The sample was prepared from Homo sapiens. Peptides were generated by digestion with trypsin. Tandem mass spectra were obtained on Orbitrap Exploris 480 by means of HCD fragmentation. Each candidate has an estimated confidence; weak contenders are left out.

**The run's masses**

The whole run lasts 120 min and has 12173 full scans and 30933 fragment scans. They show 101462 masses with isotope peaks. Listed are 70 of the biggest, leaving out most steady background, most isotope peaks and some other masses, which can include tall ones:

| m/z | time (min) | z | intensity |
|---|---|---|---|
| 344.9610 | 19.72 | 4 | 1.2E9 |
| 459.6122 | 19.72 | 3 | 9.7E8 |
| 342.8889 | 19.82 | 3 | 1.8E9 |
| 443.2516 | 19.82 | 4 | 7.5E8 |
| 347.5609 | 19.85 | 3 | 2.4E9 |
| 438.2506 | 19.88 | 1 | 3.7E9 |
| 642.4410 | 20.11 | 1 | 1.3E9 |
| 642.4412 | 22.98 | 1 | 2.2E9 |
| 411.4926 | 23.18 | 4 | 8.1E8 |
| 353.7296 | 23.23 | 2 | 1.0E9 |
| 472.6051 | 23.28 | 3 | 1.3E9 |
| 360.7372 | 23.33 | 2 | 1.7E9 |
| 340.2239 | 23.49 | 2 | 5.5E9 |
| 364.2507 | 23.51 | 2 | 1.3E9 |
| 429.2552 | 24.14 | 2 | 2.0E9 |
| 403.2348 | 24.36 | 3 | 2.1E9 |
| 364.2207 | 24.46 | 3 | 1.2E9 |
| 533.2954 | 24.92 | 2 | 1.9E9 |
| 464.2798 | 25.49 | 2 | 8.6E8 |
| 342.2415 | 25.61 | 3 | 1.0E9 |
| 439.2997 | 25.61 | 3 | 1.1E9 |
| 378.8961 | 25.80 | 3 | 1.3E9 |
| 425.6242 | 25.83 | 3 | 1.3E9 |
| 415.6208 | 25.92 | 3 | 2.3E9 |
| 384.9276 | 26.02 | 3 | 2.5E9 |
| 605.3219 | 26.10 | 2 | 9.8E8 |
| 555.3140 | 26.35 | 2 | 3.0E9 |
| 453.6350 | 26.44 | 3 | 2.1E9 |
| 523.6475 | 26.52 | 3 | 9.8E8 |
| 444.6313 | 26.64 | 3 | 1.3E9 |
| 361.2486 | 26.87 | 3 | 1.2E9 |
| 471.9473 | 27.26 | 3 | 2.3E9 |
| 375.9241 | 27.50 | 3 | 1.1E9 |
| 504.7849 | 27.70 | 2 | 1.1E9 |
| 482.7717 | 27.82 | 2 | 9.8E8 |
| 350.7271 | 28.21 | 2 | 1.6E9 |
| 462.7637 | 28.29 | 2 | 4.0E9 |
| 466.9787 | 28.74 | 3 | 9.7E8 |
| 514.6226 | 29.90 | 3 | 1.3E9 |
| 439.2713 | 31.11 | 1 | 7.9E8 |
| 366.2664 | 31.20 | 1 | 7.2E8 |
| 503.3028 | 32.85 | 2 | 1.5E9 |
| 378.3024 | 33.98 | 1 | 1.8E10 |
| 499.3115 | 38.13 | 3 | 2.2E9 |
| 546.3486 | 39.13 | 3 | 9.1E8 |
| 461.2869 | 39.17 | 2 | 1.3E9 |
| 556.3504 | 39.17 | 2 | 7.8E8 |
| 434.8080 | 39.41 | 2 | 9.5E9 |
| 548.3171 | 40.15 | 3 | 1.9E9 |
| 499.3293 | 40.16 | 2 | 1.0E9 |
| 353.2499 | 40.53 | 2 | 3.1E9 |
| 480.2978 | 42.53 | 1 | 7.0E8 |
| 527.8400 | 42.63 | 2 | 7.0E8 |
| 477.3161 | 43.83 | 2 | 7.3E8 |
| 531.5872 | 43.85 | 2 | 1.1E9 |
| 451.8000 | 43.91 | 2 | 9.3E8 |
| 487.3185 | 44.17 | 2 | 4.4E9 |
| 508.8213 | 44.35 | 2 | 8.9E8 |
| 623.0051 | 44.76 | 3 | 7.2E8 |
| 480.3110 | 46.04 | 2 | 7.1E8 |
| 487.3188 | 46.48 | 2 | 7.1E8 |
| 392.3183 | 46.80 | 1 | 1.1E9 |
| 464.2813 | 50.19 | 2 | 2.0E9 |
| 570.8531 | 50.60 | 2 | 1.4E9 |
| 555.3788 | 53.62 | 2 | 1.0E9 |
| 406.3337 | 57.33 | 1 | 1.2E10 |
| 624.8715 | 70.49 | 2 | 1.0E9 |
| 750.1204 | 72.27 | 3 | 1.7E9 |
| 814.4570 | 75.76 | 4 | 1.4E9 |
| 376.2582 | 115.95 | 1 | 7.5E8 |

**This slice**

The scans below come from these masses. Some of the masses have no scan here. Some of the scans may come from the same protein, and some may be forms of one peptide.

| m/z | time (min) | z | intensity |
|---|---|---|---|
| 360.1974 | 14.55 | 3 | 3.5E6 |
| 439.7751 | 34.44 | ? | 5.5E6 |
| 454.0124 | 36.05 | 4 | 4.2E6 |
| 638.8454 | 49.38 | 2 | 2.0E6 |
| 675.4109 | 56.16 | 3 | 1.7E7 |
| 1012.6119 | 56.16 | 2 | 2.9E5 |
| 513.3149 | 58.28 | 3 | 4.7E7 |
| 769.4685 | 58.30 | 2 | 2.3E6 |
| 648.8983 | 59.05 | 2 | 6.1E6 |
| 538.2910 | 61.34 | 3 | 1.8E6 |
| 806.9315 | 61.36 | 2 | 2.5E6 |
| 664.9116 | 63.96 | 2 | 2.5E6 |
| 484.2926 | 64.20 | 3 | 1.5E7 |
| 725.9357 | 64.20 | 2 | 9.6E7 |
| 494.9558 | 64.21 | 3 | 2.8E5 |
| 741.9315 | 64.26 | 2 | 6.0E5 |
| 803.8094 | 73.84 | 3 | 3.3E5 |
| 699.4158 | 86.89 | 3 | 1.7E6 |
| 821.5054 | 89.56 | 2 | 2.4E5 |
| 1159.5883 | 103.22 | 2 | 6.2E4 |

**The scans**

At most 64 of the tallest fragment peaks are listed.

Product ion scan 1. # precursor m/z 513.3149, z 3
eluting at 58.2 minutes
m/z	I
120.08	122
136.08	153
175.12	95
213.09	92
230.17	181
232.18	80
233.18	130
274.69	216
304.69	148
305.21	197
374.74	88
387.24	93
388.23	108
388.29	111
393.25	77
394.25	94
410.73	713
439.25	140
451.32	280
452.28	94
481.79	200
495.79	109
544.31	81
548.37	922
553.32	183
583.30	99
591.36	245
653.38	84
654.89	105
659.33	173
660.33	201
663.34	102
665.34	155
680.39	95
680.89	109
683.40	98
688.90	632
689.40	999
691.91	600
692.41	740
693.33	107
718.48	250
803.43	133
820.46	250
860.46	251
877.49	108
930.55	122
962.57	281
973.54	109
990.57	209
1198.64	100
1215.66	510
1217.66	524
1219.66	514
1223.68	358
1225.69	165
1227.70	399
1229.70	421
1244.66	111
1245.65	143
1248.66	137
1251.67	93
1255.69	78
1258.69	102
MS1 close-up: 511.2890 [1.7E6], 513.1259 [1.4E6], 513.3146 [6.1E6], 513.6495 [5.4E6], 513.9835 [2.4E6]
Leading candidate: [TMTpro]-FRPDGLPK[TMTpro]
Reliability: high, 99%
Next best: -
Peak identities: imm. F (120.08), y2++ (274.69), b2++ (304.69), tag ion (305.21), b4++ (410.73), b5++ (439.25), y1 (451.32), b1 (452.28), b6++ (495.79), b7++ (544.31), y2 (548.37), b2-NH3 (591.36), y4 (718.48), b4-NH3 (803.43), b4 (820.46), b5-NH3 (860.46), b5 (877.49), y6 (930.55), a6 (962.57), b6-NH3 (973.54), b6 (990.57)

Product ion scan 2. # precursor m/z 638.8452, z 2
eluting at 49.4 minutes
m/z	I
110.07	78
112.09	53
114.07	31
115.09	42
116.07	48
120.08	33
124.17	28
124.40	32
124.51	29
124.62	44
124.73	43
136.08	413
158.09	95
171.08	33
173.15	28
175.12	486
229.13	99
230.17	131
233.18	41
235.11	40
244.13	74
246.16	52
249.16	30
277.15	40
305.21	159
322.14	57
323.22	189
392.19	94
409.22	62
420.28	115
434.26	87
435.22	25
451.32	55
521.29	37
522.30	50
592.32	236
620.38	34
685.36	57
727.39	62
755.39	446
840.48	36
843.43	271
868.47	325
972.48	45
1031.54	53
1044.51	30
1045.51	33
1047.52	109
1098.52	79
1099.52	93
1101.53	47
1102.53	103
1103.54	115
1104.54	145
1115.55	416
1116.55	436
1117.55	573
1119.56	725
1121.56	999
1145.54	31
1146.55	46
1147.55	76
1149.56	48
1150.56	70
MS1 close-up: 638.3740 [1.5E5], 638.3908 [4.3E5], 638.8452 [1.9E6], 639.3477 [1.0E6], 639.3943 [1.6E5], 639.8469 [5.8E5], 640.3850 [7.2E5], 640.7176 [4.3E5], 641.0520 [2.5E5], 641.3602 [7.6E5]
Leading candidate: [TMTpro]-ESAYLYAR
Reliability: high, 99%
Next best: -
Peak identities: imm. R-NH3 (112.09), imm. Y (136.08), y1-NH3 (158.09), y1 (175.12), y2-NH3 (229.13), y2 (246.16), tag ion (305.21), int. SAY (322.14), y3-NH3 (392.19), y3 (409.22), b1 (434.26), int. SAYL (435.22), b2 (521.29), y4 (522.30), b3 (592.32), y5 (685.36), a4 (727.39), b4 (755.39), a5 (840.48), y7 (843.43), b5 (868.47), b6 (1031.54)

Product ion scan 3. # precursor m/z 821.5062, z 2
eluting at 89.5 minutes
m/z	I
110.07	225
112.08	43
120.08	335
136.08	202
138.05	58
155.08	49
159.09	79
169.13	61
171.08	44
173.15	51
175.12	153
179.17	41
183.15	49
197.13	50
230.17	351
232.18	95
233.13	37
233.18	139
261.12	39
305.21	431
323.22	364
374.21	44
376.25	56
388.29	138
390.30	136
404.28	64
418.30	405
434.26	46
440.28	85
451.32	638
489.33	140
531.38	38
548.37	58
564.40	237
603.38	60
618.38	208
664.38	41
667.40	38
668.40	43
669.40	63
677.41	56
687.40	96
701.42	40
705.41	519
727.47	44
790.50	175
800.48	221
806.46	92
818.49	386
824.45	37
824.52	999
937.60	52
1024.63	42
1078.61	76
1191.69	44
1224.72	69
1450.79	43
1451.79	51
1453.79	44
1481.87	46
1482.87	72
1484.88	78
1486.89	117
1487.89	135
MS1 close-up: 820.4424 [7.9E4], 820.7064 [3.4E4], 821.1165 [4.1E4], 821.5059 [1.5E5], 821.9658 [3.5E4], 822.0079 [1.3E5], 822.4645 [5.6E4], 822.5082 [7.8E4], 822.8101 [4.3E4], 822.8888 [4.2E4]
Leading candidate: [TMTpro]-IAESIPYLK[TMTpro]
Reliability: high, 99%
Next best: -
Peak identities: imm. Y (136.08), int. PY-CO (233.13), int. PY (261.12), tag ion (305.21), int. IPY (374.21), a1 (390.30), b1 (418.30), y1 (451.32), b2 (489.33), y2 (564.40), b3 (618.38), a4 (677.41), b4-H2O (687.40), b4 (705.41), y3 (727.47), a5 (790.50), b5-H2O (800.48), b5 (818.49), y4 (824.52), y5 (937.60), y6 (1024.63), b7 (1078.61), b8 (1191.69), y8 (1224.72)

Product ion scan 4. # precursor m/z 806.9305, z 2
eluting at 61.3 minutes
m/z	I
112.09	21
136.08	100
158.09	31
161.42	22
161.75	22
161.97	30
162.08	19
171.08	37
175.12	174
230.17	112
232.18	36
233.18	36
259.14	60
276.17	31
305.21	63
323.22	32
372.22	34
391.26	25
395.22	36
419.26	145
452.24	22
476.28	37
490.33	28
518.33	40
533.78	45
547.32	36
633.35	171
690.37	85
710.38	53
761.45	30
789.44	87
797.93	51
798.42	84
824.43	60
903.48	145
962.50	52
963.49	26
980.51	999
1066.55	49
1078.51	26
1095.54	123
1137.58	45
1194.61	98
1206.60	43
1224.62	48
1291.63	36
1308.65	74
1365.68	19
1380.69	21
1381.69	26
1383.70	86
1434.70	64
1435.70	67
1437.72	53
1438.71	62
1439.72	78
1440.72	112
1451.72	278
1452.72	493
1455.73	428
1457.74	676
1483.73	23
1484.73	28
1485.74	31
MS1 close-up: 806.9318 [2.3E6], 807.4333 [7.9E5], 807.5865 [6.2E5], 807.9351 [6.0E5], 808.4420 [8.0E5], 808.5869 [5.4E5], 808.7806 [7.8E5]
Leading candidate: [TMTpro]-NVDGVNYASITR
Reliability: high, 99%
Next best: -
Peak identities: imm. R-NH3 (112.09), imm. Y (136.08), y1-NH3 (158.09), y1 (175.12), y2-NH3 (259.14), y2 (276.17), tag ion (305.21), y3-NH3 (372.22), a1 (391.26), b1 (419.26), y4 (476.28), a2 (490.33), b2 (518.33), y5 (547.32), b3 (633.35), b4 (690.37), y6 (710.38), a5 (761.45), b5 (789.44), p-H2O++ (797.93), p-NH3++ (798.42), y7 (824.43), b6 (903.48), y9-H2O (962.50), y9-NH3 (963.49), y9 (980.51), b7 (1066.55), y10-NH3 (1078.51), y10 (1095.54), b8 (1137.58), y11 (1194.61), b9-H2O (1206.60), b9 (1224.62)

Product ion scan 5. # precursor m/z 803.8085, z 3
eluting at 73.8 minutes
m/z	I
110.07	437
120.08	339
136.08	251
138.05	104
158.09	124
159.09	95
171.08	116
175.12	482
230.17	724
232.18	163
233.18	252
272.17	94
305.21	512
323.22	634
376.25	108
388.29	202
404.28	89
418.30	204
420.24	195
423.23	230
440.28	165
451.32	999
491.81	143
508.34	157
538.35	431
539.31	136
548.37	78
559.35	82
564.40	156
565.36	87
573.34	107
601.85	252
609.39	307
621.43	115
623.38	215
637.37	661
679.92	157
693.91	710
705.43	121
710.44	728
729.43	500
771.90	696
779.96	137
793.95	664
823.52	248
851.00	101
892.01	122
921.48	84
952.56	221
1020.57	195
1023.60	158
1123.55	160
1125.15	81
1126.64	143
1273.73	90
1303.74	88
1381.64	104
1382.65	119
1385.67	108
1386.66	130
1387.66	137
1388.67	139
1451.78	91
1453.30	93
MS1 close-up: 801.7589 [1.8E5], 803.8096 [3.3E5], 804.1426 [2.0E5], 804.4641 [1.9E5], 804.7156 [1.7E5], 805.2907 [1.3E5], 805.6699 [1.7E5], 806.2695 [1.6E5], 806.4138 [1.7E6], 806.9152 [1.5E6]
Leading candidate: [TMTpro]-K[TMTpro]TGSYGALAEITASK[TMTpro]
Reliability: high, 99%
Next best: -
Peak identities: imm. Y (136.08), tag ion (305.21), y1 (451.32), b4++ (491.81), y2 (538.35), b5++ (573.34), b6++ (601.85), y3 (609.39), b7++ (637.37), b8++ (693.91), y4 (710.44), b9++ (729.43), b10++ (793.95), y5 (823.52), b12-H2O++ (892.01), y6 (952.56), y7 (1023.60), b7 (1273.73)

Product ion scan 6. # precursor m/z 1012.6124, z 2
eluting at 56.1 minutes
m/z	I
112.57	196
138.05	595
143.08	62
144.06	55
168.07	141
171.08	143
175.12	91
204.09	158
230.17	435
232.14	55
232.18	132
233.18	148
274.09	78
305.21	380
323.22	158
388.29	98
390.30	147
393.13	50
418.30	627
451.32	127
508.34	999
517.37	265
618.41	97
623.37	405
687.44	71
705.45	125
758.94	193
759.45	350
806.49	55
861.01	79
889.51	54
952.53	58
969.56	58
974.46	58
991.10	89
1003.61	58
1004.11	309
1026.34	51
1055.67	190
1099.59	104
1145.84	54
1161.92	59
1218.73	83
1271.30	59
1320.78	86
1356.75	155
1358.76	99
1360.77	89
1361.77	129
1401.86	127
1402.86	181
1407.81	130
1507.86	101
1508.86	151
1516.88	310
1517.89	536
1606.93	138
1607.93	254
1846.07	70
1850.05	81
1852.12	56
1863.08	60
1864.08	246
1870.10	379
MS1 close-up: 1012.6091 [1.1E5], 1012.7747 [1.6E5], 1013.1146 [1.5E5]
Leading candidate: [TMTpro]-IVTSTYK[TMTpro]DGK[TMTpro]
Reliability: high, 99%
Next best: -
Peak identities: tag ion (305.21), a1 (390.30), b1 (418.30), y1 (451.32), y2 (508.34), b2 (517.37), b3 (618.41), y3 (623.37), b4-H2O (687.44), b4 (705.45), b8++ (758.94), b8++ M+1 (759.45), b5 (806.49), b6 (969.56), p-H2O++ (1003.61), y4 (1055.67), y5 (1218.73), b7 (1401.86), b7 M+1 (1402.86), y8 (1507.86), y8 M+1 (1508.86), b8 (1516.88), b8 M+1 (1517.89), y9 (1606.93), y9 M+1 (1607.93)

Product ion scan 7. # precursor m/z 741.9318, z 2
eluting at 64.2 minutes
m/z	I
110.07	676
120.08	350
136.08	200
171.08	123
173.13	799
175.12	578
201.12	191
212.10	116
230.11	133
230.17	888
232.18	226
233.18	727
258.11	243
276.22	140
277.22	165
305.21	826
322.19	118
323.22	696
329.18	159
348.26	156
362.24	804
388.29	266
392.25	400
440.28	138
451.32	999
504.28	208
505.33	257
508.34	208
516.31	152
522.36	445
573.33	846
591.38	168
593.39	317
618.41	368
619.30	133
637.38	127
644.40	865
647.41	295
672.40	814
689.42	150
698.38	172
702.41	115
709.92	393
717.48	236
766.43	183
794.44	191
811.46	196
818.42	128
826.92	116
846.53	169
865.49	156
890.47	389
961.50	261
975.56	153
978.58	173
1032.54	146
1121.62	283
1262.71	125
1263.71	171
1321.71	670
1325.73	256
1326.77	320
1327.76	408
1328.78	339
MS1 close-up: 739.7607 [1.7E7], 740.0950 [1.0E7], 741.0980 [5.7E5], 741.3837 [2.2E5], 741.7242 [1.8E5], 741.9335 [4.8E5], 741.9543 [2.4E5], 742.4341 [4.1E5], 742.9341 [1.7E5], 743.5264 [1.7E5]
Leading candidate: [TMTpro]-GPGGVW[Dioxidation]AAK[TMTpro]
Reliability: fairly high, 90%
Next best: -
Peak identities: int. PGG (212.10), tag ion (305.21), b1 (362.24), y1 (451.32), y7-NH3++ (504.28), y2-NH3 (505.33), b3 (516.31), y2 (522.36), b4 (573.33), y3 (593.39), a5 (644.40), b5 (672.40), y4-NH3 (794.44), y4 (811.46), b6 (890.47), b7 (961.50), b8 (1032.54), y8 (1121.62)

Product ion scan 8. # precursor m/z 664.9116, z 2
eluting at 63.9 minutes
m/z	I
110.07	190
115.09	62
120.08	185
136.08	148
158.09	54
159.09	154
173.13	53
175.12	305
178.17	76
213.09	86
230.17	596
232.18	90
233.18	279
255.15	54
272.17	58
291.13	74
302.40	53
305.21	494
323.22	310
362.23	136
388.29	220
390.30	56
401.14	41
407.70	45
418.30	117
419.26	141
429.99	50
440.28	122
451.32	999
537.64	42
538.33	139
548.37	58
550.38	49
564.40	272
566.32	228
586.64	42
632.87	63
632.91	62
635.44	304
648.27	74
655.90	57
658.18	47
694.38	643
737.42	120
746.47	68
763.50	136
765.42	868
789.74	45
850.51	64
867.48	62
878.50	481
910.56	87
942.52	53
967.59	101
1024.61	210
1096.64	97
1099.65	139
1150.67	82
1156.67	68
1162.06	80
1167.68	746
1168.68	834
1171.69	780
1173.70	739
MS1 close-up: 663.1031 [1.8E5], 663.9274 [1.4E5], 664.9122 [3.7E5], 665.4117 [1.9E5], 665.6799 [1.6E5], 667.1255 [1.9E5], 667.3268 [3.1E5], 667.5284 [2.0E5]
Leading candidate: [TMTpro]-GGFQALK[TMTpro]
Reliability: high, 99%
Next best: -
Peak identities: imm. F (120.08), tag ion (305.21), b1 (362.23), b2 (419.26), y1 (451.32), a3 (538.33), y2 (564.40), b3 (566.32), y3 (635.44), p-H2O++ (655.90), b4 (694.38), a5 (737.42), y4-NH3 (746.47), y4 (763.50), b5 (765.42), a6 (850.51), b6 (878.50), y5 (910.56), y6 (967.59)

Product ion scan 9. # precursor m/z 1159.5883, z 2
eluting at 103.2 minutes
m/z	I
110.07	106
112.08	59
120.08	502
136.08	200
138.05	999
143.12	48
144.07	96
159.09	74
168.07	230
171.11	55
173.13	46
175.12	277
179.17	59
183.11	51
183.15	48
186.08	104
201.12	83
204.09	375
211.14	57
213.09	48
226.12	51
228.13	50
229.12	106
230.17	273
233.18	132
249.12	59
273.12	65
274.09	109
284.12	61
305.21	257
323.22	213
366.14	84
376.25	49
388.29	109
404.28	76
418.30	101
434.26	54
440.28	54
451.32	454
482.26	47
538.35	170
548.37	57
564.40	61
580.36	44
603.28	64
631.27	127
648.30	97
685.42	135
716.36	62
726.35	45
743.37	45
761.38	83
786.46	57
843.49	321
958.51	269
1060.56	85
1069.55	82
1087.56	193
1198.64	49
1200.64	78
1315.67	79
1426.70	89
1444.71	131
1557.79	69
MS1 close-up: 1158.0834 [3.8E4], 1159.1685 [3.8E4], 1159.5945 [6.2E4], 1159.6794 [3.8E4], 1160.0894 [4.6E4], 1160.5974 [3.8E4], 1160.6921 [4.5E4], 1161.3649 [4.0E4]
Leading candidate: LDFTGNLIEDIEDGTFSK[TMTpro]
Reliability: high, 99%
Next best: -
Peak identities: imm. F (120.08), a2 (201.12), b2 (229.12), int. TGN (273.12), tag ion (305.21), y1 (451.32), y2 (538.35), b6-NH3 (631.27), b6 (648.30), y3 (685.42), b7-H2O (743.37), b7 (761.38), y4 (786.46), y5 (843.49), y6 (958.51), y7-H2O (1069.55), y7 (1087.56), y8 (1200.64), y9 (1315.67), y10-H2O (1426.70), y10 (1444.71), y11 (1557.79)

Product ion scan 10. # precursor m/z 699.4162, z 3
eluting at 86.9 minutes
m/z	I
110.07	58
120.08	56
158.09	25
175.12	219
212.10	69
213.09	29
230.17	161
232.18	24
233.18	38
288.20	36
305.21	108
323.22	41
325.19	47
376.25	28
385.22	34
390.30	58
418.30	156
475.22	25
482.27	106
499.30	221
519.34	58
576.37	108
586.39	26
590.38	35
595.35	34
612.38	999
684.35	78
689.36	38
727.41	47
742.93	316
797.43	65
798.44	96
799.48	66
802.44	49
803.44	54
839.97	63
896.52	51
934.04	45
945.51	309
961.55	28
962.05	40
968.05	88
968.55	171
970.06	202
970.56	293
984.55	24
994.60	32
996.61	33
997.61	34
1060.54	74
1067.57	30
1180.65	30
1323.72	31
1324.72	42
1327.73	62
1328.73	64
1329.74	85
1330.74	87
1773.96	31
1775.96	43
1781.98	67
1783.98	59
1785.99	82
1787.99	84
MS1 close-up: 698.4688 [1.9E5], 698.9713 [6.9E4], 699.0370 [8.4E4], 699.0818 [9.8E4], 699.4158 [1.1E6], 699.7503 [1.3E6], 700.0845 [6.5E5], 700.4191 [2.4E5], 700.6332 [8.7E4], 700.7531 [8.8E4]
Leading candidate: no confident match

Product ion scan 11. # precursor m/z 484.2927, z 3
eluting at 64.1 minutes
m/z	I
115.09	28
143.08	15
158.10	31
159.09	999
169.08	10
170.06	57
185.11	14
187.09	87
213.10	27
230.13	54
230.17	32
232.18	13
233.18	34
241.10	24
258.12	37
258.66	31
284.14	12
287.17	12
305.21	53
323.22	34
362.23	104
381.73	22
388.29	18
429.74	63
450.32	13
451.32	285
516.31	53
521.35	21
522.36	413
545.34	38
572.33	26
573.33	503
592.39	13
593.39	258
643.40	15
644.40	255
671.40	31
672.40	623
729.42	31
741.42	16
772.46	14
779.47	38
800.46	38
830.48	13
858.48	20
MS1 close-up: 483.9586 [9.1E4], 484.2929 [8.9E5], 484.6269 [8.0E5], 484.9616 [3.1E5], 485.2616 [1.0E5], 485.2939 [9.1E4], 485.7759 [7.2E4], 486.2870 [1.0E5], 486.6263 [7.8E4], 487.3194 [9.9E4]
Compared with scan 7, this peptide measures about 31.99 Da lighter. The peaks in common include scan 7's b1, b3, b4, b5, y1, y2 and y3. Shifted by that mass: that scan's b6 to 858.48, y4 to 779.47.
Leading candidate: [TMTpro]-GPGGVWAAK[TMTpro]
Reliability: high, 99%
Next best: -
Peak identities: int. AA-CO (115.09), int. AA (143.08), imm. W (159.09), int. WA-CO (230.13), int. WA (258.12), tag ion (305.21), b1 (362.23), y4-NH3++ (381.73), y1 (451.32), b3 (516.31), y2 (522.36), a4 (545.34), b4 (573.33), y3 (593.39), a5 (644.40), b5 (672.40), y4 (779.47), a6 (830.48), b6 (858.48)

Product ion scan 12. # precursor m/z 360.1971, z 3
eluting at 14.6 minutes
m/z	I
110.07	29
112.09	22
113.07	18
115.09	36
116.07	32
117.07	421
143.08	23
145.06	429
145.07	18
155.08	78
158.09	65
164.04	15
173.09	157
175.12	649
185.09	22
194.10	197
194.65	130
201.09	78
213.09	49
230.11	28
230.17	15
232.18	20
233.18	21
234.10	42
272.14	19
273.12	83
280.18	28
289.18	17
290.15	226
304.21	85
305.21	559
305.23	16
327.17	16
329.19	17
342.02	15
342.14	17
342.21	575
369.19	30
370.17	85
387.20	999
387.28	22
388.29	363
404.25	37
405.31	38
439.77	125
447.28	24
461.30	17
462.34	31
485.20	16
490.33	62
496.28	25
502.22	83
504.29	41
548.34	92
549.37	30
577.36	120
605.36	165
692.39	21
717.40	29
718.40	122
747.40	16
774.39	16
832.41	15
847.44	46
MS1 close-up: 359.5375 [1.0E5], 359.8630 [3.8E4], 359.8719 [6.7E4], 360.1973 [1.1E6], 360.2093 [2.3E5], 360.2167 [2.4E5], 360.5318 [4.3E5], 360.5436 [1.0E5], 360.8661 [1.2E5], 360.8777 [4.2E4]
Leading candidate: SGK[TMTpro]DPDR
Reliability: high, 99%
Next best: -
Peak identities: imm. R-NH3 (112.09), a2 (117.07), b2 (145.06), y1-NH3 (158.09), y1 (175.12), int. DP-CO (185.09), y3++ (194.10), int. DP (213.09), y2-H2O (272.14), y2-NH3 (273.12), b3-H2O++ (280.18), b3++ (289.18), y2 (290.15), tag ion (305.21), y3-H2O (369.19), y3-NH3 (370.17), y3 (387.20), int. GK[TMTpro]-CO (462.34), y4-NH3 (485.20), int. GK[TMTpro] (490.33), y6++ (496.28), y4 (502.22), int. K[TMTpro]D (548.34), a3 (549.37), b3 (577.36), int. GK[TMTpro]D (605.36), b4 (692.39)

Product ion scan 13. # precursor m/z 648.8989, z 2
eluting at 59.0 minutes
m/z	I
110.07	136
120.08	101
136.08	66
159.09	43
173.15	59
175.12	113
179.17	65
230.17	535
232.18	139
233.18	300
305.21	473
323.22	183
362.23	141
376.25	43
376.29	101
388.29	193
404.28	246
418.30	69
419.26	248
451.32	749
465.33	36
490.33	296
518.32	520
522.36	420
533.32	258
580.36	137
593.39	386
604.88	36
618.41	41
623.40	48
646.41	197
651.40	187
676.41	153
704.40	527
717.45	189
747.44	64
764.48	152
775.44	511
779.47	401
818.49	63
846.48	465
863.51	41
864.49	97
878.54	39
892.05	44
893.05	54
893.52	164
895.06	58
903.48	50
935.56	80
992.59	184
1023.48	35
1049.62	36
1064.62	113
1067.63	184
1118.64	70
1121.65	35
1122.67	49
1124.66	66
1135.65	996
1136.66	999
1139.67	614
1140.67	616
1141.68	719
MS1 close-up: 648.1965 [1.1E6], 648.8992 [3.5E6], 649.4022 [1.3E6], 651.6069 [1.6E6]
Relative to scan 11, this peptide measures about 154.07 Da lighter. Recurring here: that scan's b1, y1, y2, y3 and y4. Moved by the same mass: that scan's b4 to 419.26 (b2 here), b5 to 518.32 (b3 here), b6 to 704.40 (b4 here).
Leading candidate: [TMTpro]-GGVWAAK[TMTpro]
Reliability: high, 99%
Next best: -
Peak identities: imm. W (159.09), tag ion (305.21), b1 (362.23), b2 (419.26), y1 (451.32), a3 (490.33), b3 (518.32), y2 (522.36), y3 (593.39), a4 (676.41), b4 (704.40), a5 (747.44), b5 (775.44), y4 (779.47), a6 (818.49), b6 (846.48), y5 (878.54), y6 (935.56)

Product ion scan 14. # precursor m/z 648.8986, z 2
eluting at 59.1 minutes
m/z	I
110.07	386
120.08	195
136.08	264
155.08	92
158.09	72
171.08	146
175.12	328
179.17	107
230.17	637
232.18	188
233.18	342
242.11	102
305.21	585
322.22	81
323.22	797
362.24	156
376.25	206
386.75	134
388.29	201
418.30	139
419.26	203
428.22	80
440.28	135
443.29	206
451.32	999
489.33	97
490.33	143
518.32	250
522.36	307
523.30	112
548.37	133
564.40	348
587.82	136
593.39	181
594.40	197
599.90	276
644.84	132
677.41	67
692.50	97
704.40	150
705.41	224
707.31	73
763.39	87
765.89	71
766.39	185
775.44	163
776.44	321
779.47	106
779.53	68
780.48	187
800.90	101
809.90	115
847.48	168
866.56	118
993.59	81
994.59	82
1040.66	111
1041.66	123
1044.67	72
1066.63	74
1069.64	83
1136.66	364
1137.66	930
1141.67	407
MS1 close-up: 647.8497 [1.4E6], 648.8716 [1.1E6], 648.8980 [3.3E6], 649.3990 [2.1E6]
Same precursor as scan 13 and at about the same time. Shared peaks include scan 13's b2, b3, b4, b5, y1, y2, y3 and y4.
Leading candidate: [TMTpro]-GGVWAAK[TMTpro]
Reliability: high, 99%
Next best: -
Peak identities: tag ion (305.21), b1 (362.24), b2 (419.26), y1 (451.32), a3 (490.33), b3 (518.32), y2 (522.36), y3 (593.39), b4 (704.40), b5 (775.44), y4 (779.47)

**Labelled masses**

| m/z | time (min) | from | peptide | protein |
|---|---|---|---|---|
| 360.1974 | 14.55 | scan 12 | SGK[TMTpro]DPDR | SAA4 |
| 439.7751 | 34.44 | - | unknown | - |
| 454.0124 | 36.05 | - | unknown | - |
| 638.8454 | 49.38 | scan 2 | [TMTpro]-ESAYLYAR | OGN |
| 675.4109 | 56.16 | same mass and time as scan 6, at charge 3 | [TMTpro]-IVTSTYK[TMTpro]DGK[TMTpro] | CTSZ |
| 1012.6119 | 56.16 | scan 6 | [TMTpro]-IVTSTYK[TMTpro]DGK[TMTpro] | CTSZ |
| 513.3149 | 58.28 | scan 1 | [TMTpro]-FRPDGLPK[TMTpro] | SAA4 |
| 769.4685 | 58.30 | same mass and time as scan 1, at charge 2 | [TMTpro]-FRPDGLPK[TMTpro] | SAA4 |
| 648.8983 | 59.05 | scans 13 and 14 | [TMTpro]-GGVWAAK[TMTpro] | SAA4 |
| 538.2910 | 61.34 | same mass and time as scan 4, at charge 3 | [TMTpro]-NVDGVNYASITR | CTSZ |
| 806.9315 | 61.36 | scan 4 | [TMTpro]-NVDGVNYASITR | CTSZ |
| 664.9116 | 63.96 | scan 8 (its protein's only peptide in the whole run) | [TMTpro]-GGFQALK[TMTpro] | ANTXR2 (rests on one peptide) |
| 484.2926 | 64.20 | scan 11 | [TMTpro]-GPGGVWAAK[TMTpro] | SAA4 |
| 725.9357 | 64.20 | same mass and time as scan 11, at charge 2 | [TMTpro]-GPGGVWAAK[TMTpro] | SAA4 |
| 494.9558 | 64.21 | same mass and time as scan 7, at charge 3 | [TMTpro]-GPGGVW[Dioxidation]AAK[TMTpro] | SAA4 |
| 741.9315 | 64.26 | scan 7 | [TMTpro]-GPGGVW[Dioxidation]AAK[TMTpro] | SAA4 |
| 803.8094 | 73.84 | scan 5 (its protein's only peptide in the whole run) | [TMTpro]-K[TMTpro]TGSYGALAEITASK[TMTpro] | PPP1R12A (rests on one peptide) |
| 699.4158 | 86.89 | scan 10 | unknown | - |
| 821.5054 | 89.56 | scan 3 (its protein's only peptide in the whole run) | [TMTpro]-IAESIPYLK[TMTpro] | ASPH (rests on one peptide) |
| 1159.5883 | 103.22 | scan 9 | LDFTGNLIEDIEDGTFSK[TMTpro] | OGN |

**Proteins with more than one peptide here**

- Scans 1, 7, 11, 12, 13 and 14: 4 peptides of Serum amyloid A-4 protein (SAA4, P35542). These scans cover residues 66-74 and 114-128 of its 130 residues.
- Scans 2 and 9: 2 peptides of Mimecan (OGN, P20774). These scans cover residues 120-127 and 148-165 of its 298 residues.
- Scans 4 and 6: 2 peptides of Cathepsin Z (CTSZ, Q9UBR2). These scans cover residues 70-81 and 275-284 of its 303 residues.